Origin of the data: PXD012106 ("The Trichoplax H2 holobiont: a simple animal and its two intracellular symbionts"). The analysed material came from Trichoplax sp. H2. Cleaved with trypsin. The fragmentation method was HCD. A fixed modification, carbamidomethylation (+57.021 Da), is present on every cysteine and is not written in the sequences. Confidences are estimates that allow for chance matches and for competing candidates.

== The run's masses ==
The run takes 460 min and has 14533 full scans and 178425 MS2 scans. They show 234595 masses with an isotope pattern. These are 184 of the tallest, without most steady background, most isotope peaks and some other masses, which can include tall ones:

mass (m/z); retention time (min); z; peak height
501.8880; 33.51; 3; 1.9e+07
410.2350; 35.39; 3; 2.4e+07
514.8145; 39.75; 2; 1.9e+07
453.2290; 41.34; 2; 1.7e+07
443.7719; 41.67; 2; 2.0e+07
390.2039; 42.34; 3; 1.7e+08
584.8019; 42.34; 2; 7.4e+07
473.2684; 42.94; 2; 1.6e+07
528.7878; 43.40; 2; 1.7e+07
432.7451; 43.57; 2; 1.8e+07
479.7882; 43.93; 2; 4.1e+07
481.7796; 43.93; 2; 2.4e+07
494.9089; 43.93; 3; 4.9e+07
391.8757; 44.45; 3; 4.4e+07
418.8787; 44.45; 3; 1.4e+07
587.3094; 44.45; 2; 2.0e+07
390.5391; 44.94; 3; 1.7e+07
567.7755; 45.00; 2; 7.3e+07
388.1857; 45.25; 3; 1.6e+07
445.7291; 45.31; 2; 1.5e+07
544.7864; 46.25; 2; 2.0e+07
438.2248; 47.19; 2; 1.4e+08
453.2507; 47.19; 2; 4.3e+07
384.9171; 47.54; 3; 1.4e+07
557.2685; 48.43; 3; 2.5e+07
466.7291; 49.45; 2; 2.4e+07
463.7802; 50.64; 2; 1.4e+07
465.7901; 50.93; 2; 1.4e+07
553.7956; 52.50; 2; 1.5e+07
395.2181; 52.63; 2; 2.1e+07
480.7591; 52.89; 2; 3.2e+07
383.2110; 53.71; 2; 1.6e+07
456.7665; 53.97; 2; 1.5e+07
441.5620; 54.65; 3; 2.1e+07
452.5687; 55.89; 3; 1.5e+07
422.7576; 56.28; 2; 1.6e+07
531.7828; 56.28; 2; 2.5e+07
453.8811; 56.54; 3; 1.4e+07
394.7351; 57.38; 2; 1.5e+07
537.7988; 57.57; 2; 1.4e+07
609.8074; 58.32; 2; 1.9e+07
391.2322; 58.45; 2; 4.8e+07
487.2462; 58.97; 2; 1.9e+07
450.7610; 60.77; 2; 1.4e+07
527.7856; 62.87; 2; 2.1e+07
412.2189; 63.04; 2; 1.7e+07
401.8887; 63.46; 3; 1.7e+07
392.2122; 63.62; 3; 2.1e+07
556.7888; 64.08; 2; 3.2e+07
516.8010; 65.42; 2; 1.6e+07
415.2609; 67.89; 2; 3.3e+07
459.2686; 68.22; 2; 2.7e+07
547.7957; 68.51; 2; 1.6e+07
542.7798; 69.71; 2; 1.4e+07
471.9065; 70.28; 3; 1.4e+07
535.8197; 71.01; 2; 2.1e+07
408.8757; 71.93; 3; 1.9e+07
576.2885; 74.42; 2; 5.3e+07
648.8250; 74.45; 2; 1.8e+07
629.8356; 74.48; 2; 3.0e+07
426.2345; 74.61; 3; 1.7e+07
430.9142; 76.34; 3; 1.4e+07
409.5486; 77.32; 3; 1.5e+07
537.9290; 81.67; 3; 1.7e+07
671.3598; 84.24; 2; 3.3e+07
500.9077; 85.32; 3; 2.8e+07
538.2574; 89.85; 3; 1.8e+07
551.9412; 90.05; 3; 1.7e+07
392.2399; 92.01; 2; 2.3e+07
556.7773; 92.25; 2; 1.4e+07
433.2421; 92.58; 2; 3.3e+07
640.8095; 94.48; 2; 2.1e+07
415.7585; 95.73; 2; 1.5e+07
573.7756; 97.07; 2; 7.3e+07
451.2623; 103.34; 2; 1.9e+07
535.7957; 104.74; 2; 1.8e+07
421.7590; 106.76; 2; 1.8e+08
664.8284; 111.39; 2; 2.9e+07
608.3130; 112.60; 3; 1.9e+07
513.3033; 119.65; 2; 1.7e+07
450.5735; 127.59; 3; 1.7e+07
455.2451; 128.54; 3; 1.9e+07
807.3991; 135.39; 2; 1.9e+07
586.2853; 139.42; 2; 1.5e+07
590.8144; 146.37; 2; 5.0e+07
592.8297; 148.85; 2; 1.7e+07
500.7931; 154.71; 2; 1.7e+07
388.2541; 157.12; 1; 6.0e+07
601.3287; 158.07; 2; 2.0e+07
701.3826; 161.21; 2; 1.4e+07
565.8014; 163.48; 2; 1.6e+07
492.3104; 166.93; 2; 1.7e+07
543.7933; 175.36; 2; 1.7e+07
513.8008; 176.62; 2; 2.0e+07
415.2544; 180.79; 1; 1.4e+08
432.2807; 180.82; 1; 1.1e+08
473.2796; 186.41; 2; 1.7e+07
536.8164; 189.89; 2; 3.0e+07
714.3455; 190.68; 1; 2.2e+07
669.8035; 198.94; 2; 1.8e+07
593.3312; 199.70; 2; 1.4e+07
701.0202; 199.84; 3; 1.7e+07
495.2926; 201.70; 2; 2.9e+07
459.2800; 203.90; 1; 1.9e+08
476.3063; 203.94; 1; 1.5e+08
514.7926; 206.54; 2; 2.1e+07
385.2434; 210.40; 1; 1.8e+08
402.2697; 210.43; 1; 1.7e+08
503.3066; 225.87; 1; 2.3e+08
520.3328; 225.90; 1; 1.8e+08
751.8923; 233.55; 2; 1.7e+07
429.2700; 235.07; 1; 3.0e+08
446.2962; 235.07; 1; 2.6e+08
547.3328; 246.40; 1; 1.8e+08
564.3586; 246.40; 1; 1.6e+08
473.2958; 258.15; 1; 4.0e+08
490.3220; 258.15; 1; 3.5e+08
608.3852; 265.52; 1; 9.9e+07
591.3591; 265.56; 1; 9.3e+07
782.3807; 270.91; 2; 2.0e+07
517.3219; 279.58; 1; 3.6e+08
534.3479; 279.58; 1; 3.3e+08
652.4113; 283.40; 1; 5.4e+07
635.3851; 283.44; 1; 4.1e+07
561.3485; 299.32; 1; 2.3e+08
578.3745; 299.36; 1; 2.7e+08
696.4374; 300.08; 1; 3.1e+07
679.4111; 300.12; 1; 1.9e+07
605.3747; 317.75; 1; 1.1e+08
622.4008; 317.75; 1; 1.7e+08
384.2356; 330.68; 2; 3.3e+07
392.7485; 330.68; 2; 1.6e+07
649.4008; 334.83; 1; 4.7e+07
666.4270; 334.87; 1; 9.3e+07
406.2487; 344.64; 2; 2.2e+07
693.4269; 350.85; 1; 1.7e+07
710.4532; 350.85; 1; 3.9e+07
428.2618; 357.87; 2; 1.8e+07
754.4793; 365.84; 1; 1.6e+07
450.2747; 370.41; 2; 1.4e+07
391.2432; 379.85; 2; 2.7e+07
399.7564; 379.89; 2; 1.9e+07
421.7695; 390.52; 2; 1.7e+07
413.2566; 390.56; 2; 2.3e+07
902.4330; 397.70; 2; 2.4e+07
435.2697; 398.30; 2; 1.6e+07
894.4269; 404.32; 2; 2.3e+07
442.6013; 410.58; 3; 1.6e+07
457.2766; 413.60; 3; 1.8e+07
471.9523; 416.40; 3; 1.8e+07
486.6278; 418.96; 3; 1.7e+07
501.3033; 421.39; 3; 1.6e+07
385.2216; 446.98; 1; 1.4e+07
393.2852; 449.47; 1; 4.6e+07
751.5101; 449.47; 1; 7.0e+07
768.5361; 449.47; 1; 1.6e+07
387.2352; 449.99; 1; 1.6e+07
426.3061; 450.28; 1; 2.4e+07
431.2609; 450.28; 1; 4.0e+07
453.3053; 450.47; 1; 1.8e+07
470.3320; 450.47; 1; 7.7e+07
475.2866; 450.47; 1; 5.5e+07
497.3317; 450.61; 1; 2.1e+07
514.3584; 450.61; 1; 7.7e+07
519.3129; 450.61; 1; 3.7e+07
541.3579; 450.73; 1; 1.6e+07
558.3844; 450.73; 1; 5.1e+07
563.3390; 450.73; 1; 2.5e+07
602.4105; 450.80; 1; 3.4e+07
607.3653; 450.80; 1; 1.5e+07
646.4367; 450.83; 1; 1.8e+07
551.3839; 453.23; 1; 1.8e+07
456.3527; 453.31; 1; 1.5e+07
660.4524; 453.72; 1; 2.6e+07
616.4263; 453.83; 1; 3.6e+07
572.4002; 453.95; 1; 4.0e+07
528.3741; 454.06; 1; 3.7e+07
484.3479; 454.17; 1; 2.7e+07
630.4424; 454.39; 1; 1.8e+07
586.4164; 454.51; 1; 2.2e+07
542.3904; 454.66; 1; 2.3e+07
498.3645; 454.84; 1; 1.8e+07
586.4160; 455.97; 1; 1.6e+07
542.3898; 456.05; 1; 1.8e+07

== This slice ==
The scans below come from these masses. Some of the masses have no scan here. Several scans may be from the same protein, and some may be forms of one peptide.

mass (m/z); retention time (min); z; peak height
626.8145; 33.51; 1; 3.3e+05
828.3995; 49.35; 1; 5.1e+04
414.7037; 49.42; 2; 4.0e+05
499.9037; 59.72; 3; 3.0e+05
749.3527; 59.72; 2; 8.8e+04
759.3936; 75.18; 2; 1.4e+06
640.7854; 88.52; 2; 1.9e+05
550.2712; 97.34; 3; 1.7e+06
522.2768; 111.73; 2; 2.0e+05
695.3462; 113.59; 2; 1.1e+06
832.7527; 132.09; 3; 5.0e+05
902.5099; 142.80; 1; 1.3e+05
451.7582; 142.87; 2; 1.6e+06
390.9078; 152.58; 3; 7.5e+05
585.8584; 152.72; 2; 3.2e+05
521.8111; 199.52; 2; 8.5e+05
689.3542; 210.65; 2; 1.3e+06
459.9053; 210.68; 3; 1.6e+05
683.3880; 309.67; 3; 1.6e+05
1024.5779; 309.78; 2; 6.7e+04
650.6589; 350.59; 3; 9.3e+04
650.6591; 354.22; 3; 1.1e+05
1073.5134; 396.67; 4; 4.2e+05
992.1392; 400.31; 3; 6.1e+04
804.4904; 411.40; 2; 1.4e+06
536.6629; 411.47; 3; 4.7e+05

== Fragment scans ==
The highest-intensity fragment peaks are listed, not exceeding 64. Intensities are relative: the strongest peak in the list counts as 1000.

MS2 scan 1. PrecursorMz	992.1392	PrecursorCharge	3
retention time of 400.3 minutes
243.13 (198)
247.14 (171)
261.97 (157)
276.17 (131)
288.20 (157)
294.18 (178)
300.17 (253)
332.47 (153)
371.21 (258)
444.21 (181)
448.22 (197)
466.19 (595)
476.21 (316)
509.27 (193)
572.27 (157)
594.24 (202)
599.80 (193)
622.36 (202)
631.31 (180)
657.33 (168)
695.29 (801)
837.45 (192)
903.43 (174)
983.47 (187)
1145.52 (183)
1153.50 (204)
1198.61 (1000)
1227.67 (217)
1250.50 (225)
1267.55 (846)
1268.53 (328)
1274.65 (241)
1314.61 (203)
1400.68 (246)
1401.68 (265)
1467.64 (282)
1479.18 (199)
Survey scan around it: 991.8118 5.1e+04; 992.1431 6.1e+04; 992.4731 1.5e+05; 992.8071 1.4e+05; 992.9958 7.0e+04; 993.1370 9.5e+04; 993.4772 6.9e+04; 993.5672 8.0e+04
Annotated peaks:
y3	466.19
y4	594.24
y5	695.29
y9	1153.50
y10	1267.55
y12	1467.64
b4	476.21
y10-17	1250.50
y23-18^2	1314.61
b5-17	572.27
Proposed peptide: VDNFISGADINTFLSINSEELTQMCR, probability 0.90

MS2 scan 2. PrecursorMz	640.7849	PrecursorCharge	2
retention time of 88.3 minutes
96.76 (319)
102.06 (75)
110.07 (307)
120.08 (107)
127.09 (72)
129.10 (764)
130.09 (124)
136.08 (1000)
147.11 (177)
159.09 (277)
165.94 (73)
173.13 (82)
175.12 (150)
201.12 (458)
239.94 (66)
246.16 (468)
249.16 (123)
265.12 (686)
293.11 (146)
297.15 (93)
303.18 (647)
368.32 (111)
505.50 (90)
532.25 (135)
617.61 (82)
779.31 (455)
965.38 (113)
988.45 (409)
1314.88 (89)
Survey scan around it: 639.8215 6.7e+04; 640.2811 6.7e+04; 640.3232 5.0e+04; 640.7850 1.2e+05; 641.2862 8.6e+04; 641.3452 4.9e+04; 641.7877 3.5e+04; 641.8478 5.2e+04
Annotated peaks:
y1	175.12
y2	303.18
y4	532.25
y8	988.45
b2	293.11
a2	265.12
immonium E	102.06
immonium Y	136.08
immonium W	159.09
Proposed peptide: YEGNWVNDQR, probability 0.90

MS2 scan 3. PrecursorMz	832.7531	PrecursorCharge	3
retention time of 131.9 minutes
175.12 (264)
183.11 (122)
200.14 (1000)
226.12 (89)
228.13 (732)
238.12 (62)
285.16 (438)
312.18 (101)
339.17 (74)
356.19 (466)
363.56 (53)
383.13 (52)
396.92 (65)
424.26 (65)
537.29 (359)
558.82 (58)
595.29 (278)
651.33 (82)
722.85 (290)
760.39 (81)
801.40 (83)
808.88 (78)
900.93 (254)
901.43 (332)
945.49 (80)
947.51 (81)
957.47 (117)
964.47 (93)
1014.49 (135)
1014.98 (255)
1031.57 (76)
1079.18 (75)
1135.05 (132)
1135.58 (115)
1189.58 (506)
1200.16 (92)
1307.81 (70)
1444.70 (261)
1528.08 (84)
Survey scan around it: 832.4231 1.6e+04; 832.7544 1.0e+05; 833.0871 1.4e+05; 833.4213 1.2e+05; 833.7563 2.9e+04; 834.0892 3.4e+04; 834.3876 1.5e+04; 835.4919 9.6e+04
Annotated peaks:
y1	175.12
y2	312.18
y4	537.29
y5	651.33
y8	964.47
y10	1189.58
y10^2	595.29
y13	1444.70
y13^2	722.85
y17^2	900.93
y18^2	957.47
y19^2	1014.49
y22^2	1135.05
b2	228.13
b3	285.16
b4	356.19
b4-17	339.17
a2	200.14
int. PQ	226.12
y17^2+i	901.43
y19^2+i	1014.98
Proposed peptide: NIGAINLGQGNPSAPQGQQNPQHR, probability 0.99

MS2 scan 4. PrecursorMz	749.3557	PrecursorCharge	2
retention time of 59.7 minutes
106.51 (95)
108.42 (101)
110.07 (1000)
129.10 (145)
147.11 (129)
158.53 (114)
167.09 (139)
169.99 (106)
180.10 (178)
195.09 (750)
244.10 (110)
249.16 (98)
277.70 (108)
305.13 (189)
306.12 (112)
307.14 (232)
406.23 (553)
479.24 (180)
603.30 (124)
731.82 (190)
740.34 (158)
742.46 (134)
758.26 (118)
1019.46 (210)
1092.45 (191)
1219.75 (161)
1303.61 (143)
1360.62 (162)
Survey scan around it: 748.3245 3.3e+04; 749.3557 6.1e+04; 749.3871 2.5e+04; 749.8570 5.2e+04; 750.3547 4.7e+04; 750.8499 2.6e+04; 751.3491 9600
Annotated peaks:
y1	147.11
y4	406.23
y9	1019.46
y12	1303.61
y13	1360.62
b2	195.09
b5	479.24
y1-18	129.10
b3-18	305.13
b3-17	306.12
a2	167.09
parent-18^2	740.34
immonium H	110.07
Proposed peptide: HGQGVYTYADTGTK, probability 0.90

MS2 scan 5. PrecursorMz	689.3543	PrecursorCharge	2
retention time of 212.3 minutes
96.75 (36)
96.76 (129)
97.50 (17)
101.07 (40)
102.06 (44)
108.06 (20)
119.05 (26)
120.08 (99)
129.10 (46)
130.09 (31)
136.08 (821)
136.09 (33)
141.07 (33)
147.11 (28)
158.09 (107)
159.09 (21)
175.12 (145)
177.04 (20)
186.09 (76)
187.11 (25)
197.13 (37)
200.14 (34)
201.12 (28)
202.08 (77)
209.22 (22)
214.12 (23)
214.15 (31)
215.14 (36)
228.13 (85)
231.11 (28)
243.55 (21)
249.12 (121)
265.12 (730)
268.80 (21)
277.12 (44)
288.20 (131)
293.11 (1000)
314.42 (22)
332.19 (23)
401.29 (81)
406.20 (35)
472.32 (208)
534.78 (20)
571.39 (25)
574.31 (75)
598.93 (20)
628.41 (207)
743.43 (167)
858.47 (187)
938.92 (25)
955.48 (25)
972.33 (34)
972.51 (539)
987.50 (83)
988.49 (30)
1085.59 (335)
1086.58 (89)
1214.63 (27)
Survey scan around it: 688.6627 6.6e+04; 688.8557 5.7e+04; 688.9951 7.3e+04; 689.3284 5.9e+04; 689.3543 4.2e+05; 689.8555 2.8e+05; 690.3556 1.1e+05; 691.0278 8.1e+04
Annotated peaks:
y1	175.12
y2	288.20
y3	401.29
y4	472.32
y5	571.39
y6	628.41
y7	743.43
y8	858.47
y9	972.51
y10	1085.59
y11	1214.63
b2	293.11
b3	406.20
y1-17	158.09
y9-17	955.48
a2	265.12
int. IN-28	200.14
int. IN	228.13
immonium E	102.06
immonium Y	136.08
Proposed peptide: YEINDDGVAILR, probability 0.99

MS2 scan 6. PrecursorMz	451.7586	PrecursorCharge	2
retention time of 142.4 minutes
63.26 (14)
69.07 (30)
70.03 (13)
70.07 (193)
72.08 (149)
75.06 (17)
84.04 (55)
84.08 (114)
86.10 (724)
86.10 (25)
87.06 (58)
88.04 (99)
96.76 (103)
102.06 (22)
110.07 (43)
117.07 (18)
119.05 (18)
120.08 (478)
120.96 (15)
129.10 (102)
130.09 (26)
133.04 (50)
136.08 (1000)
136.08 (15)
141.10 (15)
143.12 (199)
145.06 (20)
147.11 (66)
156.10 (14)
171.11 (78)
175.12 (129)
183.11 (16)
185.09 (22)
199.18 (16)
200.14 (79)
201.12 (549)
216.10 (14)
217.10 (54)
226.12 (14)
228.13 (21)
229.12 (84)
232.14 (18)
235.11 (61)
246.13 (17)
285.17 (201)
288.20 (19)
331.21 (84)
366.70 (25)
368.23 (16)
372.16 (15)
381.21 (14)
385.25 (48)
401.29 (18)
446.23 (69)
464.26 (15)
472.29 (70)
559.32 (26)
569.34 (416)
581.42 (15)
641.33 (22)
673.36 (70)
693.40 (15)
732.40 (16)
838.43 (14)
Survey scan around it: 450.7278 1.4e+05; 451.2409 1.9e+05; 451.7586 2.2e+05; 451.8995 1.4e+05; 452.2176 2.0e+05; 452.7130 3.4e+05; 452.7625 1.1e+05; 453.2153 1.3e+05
Annotated peaks:
y1	175.12
y2	288.20
y3	385.25
y4	472.29
y5	569.34
y5^2	285.17
y6	732.40
y6^2	366.70
b2	171.11
y3-17	368.23
y4-17^2	228.13
a2	143.12
int. PS	185.09
immonium P	70.07
immonium L/I	86.10
immonium Y	136.08
Proposed peptide: GLYPSPLR, probability 0.99

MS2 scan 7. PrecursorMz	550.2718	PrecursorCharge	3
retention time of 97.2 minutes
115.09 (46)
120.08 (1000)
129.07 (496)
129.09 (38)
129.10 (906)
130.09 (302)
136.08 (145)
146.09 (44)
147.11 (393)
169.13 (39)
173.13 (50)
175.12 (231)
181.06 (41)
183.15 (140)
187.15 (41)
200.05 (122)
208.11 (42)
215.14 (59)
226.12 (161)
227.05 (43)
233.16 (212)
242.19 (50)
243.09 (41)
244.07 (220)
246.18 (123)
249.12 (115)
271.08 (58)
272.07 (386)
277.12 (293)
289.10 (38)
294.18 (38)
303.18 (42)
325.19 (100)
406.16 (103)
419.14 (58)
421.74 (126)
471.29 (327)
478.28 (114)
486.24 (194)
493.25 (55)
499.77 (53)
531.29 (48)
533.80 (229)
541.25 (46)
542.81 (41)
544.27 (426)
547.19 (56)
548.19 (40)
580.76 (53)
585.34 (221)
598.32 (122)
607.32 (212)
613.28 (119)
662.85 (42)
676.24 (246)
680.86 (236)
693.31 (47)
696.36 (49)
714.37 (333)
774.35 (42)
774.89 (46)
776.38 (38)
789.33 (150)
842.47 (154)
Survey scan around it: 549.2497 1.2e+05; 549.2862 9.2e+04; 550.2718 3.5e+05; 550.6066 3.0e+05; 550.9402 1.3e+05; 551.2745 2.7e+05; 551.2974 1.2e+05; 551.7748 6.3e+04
Annotated peaks:
y1	147.11
y2	246.18
y4	471.29
y5	585.34
y6	714.37
y7	842.47
y7^2	421.74
y8^2	478.28
y9^2	542.81
y10^2	607.32
y11^2	680.86
b2	289.10
y1-18	129.10
y1-17	130.09
y6-18	696.36
y9-18^2	533.80
y10-18^2	598.32
b2-18	271.08
b2-17	272.07
b3-17	419.14
b4-18	547.19
b4-17	548.19
b5-18	676.24
b6-18	789.33
b9-18^2	580.76
b11-18^2	693.31
parent-18^3	544.27
int. PQ	226.12
int. LK	242.19
int. FE-28	249.12
int. FE	277.12
int. PQV	325.19
int. FEE	406.16
immonium F	120.08
Proposed peptide: QCFEELKENPQVK, probability 0.99

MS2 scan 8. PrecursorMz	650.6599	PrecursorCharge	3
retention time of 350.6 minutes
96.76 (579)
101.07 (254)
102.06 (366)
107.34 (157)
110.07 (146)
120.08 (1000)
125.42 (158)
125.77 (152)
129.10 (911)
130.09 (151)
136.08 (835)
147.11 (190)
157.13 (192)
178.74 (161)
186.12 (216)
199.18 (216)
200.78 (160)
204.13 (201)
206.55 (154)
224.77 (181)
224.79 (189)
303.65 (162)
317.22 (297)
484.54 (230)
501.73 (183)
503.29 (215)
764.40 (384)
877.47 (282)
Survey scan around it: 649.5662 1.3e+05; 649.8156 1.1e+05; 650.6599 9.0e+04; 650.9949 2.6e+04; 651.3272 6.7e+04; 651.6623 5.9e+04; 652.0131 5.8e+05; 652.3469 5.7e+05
Annotated peaks:
y1	147.11
y2	204.13
y3	317.22
y5	503.29
y7	764.40
y8	877.47
b2	186.12
b9^2	501.73
y1-18	129.10
y1-17	130.09
immonium Q	101.07
immonium E	102.06
immonium F	120.08
Proposed peptide: GKEEGMLQEAINFGEIGK, probability 0.90

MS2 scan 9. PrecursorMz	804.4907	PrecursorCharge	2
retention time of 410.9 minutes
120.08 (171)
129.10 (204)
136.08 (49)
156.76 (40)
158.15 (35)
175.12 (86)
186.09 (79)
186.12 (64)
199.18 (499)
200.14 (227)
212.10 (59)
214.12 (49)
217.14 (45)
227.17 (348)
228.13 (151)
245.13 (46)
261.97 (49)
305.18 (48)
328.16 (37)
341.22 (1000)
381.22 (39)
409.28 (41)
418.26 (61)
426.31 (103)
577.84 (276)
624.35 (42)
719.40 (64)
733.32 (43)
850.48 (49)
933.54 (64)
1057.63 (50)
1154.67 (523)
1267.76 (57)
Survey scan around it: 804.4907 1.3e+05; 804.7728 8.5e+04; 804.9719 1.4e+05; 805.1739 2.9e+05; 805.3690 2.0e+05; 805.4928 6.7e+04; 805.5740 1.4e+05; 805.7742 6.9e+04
Annotated peaks:
y3	305.18
y4	418.26
y10	1057.63
y11	1154.67
y11^2	577.84
y12	1267.76
b2	227.17
b3	341.22
y1-18	129.10
y2-18	186.12
b7-17	719.40
a2	199.18
int. NA	186.09
int. IN-28	200.14
int. PN	212.10
int. IN	228.13
Proposed peptide: LINLPNALDLLLTGK, probability 0.90

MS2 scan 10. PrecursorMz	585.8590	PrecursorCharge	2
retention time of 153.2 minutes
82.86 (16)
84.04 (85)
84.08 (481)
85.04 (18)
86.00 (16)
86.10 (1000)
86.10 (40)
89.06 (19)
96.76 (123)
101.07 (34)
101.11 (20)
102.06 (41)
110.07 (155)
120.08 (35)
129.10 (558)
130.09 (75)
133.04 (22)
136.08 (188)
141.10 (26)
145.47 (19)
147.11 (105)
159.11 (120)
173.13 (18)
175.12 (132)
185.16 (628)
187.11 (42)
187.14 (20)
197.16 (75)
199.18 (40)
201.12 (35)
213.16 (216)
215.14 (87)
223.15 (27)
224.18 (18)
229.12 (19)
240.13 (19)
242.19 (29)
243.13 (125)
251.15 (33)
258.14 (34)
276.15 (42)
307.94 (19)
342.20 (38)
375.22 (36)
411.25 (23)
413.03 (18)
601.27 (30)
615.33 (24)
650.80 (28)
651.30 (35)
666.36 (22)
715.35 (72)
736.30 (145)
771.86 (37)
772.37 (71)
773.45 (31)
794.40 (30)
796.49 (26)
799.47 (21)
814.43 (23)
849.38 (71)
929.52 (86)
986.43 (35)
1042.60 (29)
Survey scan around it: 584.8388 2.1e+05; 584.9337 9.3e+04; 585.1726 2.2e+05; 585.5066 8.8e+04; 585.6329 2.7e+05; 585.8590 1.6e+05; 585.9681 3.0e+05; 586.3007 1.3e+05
Annotated peaks:
y1	147.11
y2	276.15
y3	375.22
y7	773.45
y9	929.52
y10	1042.60
b2	242.19
b7^2	342.20
b8	796.49
y1-18	129.10
y1-17	130.09
y2-18	258.14
b2-18	224.18
a1	101.11
immonium E-18	84.04
immonium K-17	84.08
immonium L/I	86.10
immonium E	102.06
Proposed peptide: KLGVVDALVEK, probability 0.99

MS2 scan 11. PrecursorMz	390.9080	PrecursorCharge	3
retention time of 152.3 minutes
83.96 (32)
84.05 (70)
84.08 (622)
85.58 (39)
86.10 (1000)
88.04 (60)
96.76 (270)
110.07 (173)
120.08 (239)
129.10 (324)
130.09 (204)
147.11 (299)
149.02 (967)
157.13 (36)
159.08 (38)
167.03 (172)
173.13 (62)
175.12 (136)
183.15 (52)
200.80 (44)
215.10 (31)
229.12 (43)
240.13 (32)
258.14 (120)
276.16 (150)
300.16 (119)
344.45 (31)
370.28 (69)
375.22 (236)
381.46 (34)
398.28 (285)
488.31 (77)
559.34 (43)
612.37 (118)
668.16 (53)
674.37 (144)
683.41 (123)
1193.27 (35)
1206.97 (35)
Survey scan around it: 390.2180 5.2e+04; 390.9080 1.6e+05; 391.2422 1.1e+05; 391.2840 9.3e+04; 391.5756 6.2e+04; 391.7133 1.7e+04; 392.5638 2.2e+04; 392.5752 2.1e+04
Same neutral mass as scan 10, at another charge. The peaks in common include that scan's y1, y2 and y3.
Annotated peaks:
y1	147.11
y2	276.16
y3	375.22
y4	488.31
y5	559.34
y6	674.37
b4	398.28
b6	612.37
b7	683.41
y1-18	129.10
y1-17	130.09
y2-18	258.14
a4	370.28
int. VD	215.10
int. VE	229.12
int. DAL	300.16
immonium E-18	84.05
immonium K-17	84.08
immonium L/I	86.10
immonium D	88.04
Proposed peptide: KLGVVDALVEK, probability 0.99

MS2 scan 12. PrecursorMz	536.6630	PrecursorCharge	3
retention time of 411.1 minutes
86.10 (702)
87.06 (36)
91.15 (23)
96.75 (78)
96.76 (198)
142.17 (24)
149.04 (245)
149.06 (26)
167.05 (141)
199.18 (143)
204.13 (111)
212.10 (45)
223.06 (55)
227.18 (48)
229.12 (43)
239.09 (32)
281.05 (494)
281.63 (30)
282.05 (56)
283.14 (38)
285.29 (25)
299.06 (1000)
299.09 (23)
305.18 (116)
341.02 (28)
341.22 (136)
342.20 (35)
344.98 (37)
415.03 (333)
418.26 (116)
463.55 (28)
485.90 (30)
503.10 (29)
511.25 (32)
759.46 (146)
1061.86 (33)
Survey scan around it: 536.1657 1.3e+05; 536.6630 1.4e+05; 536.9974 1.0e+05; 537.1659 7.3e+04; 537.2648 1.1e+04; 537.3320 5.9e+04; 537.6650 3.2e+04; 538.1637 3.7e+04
The same neutral mass as scan 9, in a different charge state and at about the same time. The peaks in common include scan 9's b2, b3, y3 and y4.
Annotated peaks:
y2	204.13
y3	305.18
y4	418.26
y7	759.46
b2	227.18
b3	341.22
a2	199.18
int. PNA	283.14
int. LDL	342.20
int. PNALD	511.25
immonium L/I	86.10
immonium N	87.06
Proposed peptide: LINLPNALDLLLTGK, probability 0.90

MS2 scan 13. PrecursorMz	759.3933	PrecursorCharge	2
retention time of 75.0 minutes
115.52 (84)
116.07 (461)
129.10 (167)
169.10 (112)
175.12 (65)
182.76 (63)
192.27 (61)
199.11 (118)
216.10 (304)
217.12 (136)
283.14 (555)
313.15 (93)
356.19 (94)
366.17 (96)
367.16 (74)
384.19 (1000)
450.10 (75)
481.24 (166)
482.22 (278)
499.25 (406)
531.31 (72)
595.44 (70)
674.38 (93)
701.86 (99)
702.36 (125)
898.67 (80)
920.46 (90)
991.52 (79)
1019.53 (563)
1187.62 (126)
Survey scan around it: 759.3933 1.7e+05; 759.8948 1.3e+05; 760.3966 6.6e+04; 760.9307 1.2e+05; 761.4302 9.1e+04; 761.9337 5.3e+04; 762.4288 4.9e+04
Annotated peaks:
y1	116.07
y2	217.12
y5	499.25
b5	531.31
b9	920.46
b10	1019.53
b12	1187.62
b14^2	701.86
y2-18	199.11
y3-18	313.15
y4-18	384.19
y5-18	481.24
y5-17	482.22
int. PA	169.10
int. TN	216.10
int. PAN	283.14
b14^2+i	702.36
Proposed peptide: KTVTTSSTNVPANTP, probability 0.90

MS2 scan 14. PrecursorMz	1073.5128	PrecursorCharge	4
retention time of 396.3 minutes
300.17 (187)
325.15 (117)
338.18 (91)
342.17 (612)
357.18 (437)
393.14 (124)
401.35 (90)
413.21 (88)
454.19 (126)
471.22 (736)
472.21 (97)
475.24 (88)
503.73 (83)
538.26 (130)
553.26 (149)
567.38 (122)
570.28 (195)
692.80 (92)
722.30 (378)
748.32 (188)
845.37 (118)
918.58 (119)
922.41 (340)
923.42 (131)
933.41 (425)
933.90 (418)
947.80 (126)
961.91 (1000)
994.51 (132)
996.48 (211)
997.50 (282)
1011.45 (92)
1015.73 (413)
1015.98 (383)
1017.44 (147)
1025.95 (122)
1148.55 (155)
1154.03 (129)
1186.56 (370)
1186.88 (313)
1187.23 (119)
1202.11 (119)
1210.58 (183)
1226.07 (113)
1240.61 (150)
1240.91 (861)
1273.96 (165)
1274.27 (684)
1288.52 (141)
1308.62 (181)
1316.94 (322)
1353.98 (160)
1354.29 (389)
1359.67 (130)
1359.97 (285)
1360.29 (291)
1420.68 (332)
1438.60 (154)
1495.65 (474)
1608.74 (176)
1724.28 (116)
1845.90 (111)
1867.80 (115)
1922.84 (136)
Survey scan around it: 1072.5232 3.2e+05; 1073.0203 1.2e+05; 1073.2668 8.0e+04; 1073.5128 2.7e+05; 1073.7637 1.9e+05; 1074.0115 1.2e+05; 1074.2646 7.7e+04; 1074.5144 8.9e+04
Annotated peaks:
y2	338.18
y3	475.24
y5	722.30
y7	922.41
y12	1438.60
y13	1495.65
y13^2	748.32
y14	1608.74
y16^2	933.41
y17	1922.84
y17^2	961.91
y18^2	1025.95
y26^2	1420.68
b3	342.17
b4	471.22
b5	570.28
y18-17^2	1017.44
b3-17	325.15
b4-17	454.19
b5-17	553.26
int. VQE	357.18
int. YND	393.14
Proposed peptide: NVQEVYNDIENMPKPVIAAIQGPCLGGGCELSLSCHYR as its M+2 isotope, probability 0.85

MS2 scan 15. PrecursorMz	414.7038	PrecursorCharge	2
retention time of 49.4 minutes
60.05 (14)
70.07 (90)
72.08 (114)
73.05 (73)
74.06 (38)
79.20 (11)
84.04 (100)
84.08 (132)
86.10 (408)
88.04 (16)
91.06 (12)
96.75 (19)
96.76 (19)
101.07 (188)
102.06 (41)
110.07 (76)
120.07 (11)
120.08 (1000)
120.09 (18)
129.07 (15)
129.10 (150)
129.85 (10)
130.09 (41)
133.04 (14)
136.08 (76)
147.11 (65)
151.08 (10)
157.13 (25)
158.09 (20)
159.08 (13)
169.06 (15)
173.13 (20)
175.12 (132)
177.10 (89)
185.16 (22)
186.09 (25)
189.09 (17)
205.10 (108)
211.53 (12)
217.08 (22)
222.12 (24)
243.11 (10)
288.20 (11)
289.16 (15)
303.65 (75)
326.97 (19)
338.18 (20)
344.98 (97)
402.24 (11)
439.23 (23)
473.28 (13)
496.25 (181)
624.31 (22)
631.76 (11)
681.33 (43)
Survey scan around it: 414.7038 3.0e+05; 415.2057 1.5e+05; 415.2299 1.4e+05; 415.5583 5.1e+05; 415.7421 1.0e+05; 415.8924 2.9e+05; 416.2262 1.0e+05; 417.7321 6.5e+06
Annotated peaks:
y1	175.12
y2	338.18
y3	439.23
y4	496.25
y5	624.31
y6	681.33
b2	205.10
y1-17	158.09
y5-18^2	303.65
a2	177.10
int. GT	159.08
int. GQ	186.09
immonium T	74.06
immonium Q-17	84.04
immonium Q	101.07
immonium F	120.08
immonium Y	136.08
Proposed peptide: FGQGTYR, probability 0.99

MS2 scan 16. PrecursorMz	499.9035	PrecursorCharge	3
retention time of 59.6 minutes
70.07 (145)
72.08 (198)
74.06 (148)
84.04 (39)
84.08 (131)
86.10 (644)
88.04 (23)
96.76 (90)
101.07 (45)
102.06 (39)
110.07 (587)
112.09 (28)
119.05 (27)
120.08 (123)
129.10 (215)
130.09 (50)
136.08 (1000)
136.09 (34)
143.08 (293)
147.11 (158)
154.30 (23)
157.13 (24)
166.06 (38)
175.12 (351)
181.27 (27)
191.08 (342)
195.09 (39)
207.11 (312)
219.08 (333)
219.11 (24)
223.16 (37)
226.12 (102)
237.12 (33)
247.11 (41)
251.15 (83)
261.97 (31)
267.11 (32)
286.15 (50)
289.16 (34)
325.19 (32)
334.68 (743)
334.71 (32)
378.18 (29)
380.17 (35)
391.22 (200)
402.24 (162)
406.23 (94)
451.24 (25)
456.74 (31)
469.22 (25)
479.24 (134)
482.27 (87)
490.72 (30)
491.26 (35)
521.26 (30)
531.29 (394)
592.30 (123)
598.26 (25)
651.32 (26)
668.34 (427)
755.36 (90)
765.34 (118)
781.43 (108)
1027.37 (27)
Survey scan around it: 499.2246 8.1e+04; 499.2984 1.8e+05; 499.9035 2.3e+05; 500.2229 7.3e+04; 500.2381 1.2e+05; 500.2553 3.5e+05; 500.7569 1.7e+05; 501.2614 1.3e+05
The same neutral mass as scan 4, in a different charge state and at about the same time. Shared peaks include that scan's b2, b5, y1 and y4.
Annotated peaks:
y1	147.11
y1^2	74.06
y4	406.23
y5	521.26
y6	592.30
y7	755.36
y7^2	378.18
b2	195.09
b4	380.17
b5	479.24
y1-18	129.10
y1-17	130.09
a5	451.24
immonium V	72.08
immonium Q-17	84.04
immonium K-17	84.08
immonium D	88.04
immonium Q	101.07
immonium H	110.07
immonium Y	136.08
Proposed peptide: HGQGVYTYADTGTK, probability 0.99

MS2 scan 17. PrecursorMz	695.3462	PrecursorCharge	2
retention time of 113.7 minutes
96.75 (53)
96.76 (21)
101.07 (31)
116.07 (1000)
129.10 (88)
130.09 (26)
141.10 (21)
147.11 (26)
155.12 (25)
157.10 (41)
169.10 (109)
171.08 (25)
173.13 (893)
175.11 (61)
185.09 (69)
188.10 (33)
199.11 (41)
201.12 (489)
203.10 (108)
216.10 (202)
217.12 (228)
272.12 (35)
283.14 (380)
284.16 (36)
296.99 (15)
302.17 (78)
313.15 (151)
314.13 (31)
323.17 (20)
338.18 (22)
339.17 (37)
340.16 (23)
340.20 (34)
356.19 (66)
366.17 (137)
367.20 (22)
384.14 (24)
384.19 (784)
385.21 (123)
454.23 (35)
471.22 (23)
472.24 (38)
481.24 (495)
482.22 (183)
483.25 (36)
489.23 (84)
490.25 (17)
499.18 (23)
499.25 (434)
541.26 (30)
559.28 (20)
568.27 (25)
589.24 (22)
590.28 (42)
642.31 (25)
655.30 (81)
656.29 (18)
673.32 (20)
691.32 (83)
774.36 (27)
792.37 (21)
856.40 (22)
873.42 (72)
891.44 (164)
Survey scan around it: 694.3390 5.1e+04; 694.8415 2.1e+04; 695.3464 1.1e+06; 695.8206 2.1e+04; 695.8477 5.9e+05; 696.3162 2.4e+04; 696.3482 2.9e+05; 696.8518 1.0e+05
Compared with scan 13, this peptide measures about 128.09 Da lighter. The peaks in common include scan 13's y1, y2 and y5. Shifted by that mass: scan 13's b9 to 792.37 (b8 here), b10 to 891.44 (b9 here).
Annotated peaks:
y1	116.07
y2	217.12
y5	499.25
b2	201.12
b3	302.17
b5	490.25
b8	792.37
b9	891.44
y2-18	199.11
y3-18	313.15
y3-17	314.13
y4-18	384.19
y5-18	481.24
y5-17	482.22
b3-18	284.16
b4-18	385.21
b5-18	472.24
b6-18	559.28
b8-18	774.36
b9-18	873.42
a2	173.13
int. PA-28	141.10
int. PA	169.10
int. TT-28	175.11
int. TT-18	185.09
int. TN-28	188.10
int. TT	203.10
int. TN	216.10
int. PAN	283.14
Proposed peptide: TVTTSSTNVPANTP, probability 0.98

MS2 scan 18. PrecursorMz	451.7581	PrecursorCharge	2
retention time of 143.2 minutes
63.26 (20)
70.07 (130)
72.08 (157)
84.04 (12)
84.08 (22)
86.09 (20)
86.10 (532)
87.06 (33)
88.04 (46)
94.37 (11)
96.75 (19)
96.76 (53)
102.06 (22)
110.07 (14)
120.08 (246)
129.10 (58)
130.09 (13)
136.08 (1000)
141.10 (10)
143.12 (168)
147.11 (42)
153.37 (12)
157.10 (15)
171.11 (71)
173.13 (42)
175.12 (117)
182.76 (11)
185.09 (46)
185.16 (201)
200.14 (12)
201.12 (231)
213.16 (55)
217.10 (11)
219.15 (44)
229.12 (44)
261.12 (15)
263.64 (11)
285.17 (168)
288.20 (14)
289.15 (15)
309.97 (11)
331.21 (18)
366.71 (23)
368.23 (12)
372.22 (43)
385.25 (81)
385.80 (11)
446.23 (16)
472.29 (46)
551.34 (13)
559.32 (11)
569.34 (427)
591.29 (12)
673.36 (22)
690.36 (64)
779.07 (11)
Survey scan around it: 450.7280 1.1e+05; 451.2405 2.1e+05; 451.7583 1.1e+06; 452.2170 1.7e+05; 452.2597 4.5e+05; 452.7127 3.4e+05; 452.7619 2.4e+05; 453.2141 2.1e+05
The same precursor as scan 6. Recurring here: scan 6's b2, y1, y2, y3, y4, y5, y5^2 and y6^2.
Annotated peaks:
y1	175.12
y2	288.20
y3	385.25
y4	472.29
y5	569.34
y5^2	285.17
y6^2	366.71
b2	171.11
y3-17	368.23
a2	143.12
int. PS-28	157.10
int. PS	185.09
int. YP	261.12
immonium P	70.07
immonium L/I	86.10
immonium Y	136.08
Proposed peptide: GLYPSPLR, probability 0.99

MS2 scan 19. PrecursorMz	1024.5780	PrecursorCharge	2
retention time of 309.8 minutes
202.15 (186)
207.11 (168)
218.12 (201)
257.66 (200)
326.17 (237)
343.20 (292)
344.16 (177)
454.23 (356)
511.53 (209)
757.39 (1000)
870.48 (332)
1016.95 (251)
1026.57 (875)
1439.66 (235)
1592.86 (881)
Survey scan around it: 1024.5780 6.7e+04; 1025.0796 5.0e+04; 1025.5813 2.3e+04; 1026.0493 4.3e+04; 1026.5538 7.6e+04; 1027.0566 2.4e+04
Annotated peaks:
y8	757.39
y9	870.48
y11	1026.57
y16	1592.86
b4	343.20
int. PEVQ	454.23
Proposed peptide: TAIGLPEVQLGVLPAAGGTQR, probability 0.90

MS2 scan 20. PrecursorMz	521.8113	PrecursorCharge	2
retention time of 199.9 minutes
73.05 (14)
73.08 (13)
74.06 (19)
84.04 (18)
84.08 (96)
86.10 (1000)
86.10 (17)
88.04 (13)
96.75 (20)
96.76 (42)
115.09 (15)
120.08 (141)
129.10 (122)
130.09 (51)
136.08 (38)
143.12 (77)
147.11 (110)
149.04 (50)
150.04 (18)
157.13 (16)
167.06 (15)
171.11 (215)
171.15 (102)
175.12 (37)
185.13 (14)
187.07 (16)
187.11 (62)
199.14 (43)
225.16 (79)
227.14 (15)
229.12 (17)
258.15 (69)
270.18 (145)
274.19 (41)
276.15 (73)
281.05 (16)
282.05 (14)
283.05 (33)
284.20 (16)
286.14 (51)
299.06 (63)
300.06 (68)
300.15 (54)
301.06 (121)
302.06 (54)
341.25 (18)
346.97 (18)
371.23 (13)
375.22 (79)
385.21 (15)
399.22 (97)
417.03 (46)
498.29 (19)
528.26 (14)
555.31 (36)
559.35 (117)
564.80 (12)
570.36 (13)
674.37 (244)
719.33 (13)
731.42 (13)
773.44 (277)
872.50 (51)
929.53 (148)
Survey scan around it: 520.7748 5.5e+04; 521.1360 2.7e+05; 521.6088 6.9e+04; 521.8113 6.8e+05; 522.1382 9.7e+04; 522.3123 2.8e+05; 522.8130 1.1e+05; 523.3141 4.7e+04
Compared with scan 11, this peptide measures about 128.09 Da lighter. The peaks in common include that scan's y1, y2, y3, y5 and y6. Moved by the same mass: that scan's b4 to 270.18 (b3 here), b7 to 555.31 (b6 here).
Annotated peaks:
y1	147.11
y2	276.15
y3	375.22
y5	559.35
y6	674.37
y7	773.44
y8	872.50
y9	929.53
b2	171.11
b3	270.18
b6	555.31
y1-18	129.10
y1-17	130.09
y2-18	258.15
a2	143.12
int. AL-28	157.13
int. VV-28	171.15
int. AL	185.13
int. DA	187.07
int. VV	199.14
int. VE	229.12
int. ALV	284.20
int. VDA	286.14
int. DAL	300.15
int. VVDA	385.21
int. VDAL	399.22
immonium E-18	84.04
immonium K-17	84.08
immonium L/I	86.10
immonium D	88.04
Proposed peptide: LGVVDALVEK, probability 0.99

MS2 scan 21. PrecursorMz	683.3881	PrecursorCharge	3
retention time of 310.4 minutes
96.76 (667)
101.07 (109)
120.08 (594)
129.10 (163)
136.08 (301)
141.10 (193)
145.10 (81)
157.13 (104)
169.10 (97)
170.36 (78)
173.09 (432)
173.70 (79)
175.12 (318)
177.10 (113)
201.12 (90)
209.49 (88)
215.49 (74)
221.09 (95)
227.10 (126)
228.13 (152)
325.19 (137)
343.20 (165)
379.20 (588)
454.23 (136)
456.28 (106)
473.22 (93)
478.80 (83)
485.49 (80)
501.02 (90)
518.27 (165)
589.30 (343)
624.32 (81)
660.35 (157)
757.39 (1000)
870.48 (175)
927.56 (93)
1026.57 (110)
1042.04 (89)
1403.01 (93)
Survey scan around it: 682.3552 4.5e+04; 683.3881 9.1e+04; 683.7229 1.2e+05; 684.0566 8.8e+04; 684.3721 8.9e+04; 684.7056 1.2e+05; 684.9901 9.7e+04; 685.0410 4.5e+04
The same neutral mass as scan 19, at another charge. The peaks in common include that scan's b4, y8, y9 and y11.
Annotated peaks:
y1	175.12
y5	518.27
y6	589.30
y7	660.35
y8	757.39
y8^2	379.20
y9	870.48
y11	1026.57
b2	173.09
b4	343.20
b5	456.28
b4-18	325.19
a2	145.10
int. PA-28	141.10
int. PA	169.10
int. PE	227.10
int. VQ	228.13
int. PEVQ	454.23
immonium Q	101.07
Proposed peptide: TAIGLPEVQLGVLPAAGGTQR, probability 0.99

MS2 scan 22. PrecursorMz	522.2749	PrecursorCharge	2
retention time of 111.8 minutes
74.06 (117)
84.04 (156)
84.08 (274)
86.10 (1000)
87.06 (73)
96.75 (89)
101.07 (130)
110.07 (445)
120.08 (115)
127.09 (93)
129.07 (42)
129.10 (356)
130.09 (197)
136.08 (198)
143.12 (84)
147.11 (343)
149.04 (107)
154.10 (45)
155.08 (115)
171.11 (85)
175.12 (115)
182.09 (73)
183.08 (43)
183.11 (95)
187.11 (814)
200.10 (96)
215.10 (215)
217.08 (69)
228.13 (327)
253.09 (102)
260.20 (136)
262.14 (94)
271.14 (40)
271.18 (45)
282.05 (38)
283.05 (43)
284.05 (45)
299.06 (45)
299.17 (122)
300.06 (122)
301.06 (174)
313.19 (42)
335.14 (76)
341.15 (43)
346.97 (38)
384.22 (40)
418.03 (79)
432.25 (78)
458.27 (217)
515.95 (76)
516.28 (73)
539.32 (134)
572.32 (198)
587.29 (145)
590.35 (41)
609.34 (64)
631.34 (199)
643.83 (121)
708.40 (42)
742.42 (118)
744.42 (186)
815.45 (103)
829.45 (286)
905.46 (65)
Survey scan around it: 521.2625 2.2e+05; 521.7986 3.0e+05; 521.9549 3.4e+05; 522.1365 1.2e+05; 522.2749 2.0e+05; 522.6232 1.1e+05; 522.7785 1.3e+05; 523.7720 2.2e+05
Annotated peaks:
y1	175.12
y4	458.27
y5	572.32
y7	742.42
y8	829.45
b2	215.10
b4-18	341.15
a2	187.11
immonium L/I	86.10
immonium N	87.06
Proposed peptide: DVSGINPVSR, probability 0.90
Probable co-eluting peptide: GAVALAQAVDK [z=2] - b2 129.07, y1 147.11, b3 228.13, y2 262.14, b4 299.17, y4 432.25, y6 631.34, y7 744.42

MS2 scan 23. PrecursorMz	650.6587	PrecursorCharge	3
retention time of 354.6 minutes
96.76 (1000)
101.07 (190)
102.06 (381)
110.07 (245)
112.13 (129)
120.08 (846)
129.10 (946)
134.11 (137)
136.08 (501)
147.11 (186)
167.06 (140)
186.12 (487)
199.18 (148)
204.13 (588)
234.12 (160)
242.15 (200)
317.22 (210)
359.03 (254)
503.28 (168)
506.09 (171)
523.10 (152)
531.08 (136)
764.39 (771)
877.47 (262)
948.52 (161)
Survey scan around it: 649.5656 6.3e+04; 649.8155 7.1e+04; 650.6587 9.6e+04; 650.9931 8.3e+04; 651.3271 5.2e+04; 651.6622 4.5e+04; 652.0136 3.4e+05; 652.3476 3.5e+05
Same precursor as scan 8, but 4 min later. The peaks in common include that scan's b2, y1, y2, y3, y5, y7 and y8.
Annotated peaks:
y1	147.11
y2	204.13
y3	317.22
y5	503.28
y7	764.39
y8	877.47
y9	948.52
b2	186.12
y1-18	129.10
int. LQ	242.15
immonium Q	101.07
immonium E	102.06
immonium F	120.08
Proposed peptide: GKEEGMLQEAINFGEIGK, probability 0.90

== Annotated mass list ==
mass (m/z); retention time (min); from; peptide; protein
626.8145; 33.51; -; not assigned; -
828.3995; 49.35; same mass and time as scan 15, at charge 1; FGQGTYR; Radial spoke head 1 homolog (B3RTM5)
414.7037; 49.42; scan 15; FGQGTYR; Radial spoke head 1 homolog (B3RTM5)
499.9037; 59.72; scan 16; HGQGVYTYADTGTK; Radial spoke head 1 homolog (B3RTM5)
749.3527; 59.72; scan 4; HGQGVYTYADTGTK; Radial spoke head 1 homolog (B3RTM5)
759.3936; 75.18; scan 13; KTVTTSSTNVPANTP; Inner membrane component domain-containing protein (B3S9N4)
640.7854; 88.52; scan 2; YEGNWVNDQR; Radial spoke head 1 homolog (B3RTM5)
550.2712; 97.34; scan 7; QCFEELKENPQVK; enoyl-CoA hydratase (B3S2M5)
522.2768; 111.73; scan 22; DVSGINPVSR; Inner membrane component domain-containing protein (B3S9N4)
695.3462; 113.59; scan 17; TVTTSSTNVPANTP; Inner membrane component domain-containing protein (B3S9N4)
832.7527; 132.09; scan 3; NIGAINLGQGNPSAPQGQQNPQHR; Inner membrane component domain-containing protein (B3S9N4)
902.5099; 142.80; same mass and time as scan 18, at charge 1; GLYPSPLR; enoyl-CoA hydratase (B3S2M5)
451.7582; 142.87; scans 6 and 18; GLYPSPLR; enoyl-CoA hydratase (B3S2M5)
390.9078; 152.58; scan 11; KLGVVDALVEK; enoyl-CoA hydratase (B3S2M5)
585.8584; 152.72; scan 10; KLGVVDALVEK; enoyl-CoA hydratase (B3S2M5)
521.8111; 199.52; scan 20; LGVVDALVEK; enoyl-CoA hydratase (B3S2M5)
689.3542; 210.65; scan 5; YEINDDGVAILR; enoyl-CoA hydratase (B3S2M5)
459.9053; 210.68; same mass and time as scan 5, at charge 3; YEINDDGVAILR; enoyl-CoA hydratase (B3S2M5)
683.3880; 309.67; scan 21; TAIGLPEVQLGVLPAAGGTQR; enoyl-CoA hydratase (B3S2M5)
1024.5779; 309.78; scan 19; TAIGLPEVQLGVLPAAGGTQR; enoyl-CoA hydratase (B3S2M5)
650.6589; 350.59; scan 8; GKEEGMLQEAINFGEIGK; enoyl-CoA hydratase (B3S2M5)
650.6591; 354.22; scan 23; GKEEGMLQEAINFGEIGK; enoyl-CoA hydratase (B3S2M5)
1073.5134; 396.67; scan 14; NVQEVYNDIENMPKPVIAAIQGPCLGGGCELSLSCHYR as its M+2 isotope; enoyl-CoA hydratase (B3S2M5)
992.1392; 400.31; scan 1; VDNFISGADINTFLSINSEELTQMCR; enoyl-CoA hydratase (B3S2M5)
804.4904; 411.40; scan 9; LINLPNALDLLLTGK; enoyl-CoA hydratase (B3S2M5)
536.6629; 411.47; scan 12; LINLPNALDLLLTGK; enoyl-CoA hydratase (B3S2M5)

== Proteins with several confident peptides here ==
- Scans 1, 5, 6, 7, 8, 9, 10, 11, 12, 14, 18, 19, 20, 21 and 23: 10 peptides of enoyl-CoA hydratase (TRIADDRAFT_58079, B3S2M5, Trichoplax adhaerens). These scans cover residues 12-23, 44-56, 65-128, 136-156, 160-174, 183-193, 268-275 and 287-304 of its 737 residues.
- Scans 2, 4, 15 and 16: 3 peptides of Radial spoke head 1 homolog (TRIADDRAFT_63914, B3RTM5, Trichoplax adhaerens). These scans cover residues 54-60, 90-99 and 123-136 of its 306 residues.
- Scans 3, 13, 17 and 22: 4 peptides of Inner membrane component domain-containing protein (TRIADDRAFT_60970, B3S9N4, Trichoplax adhaerens). These scans cover residues 6-29, 222-231 and 299-313 of its 313 residues.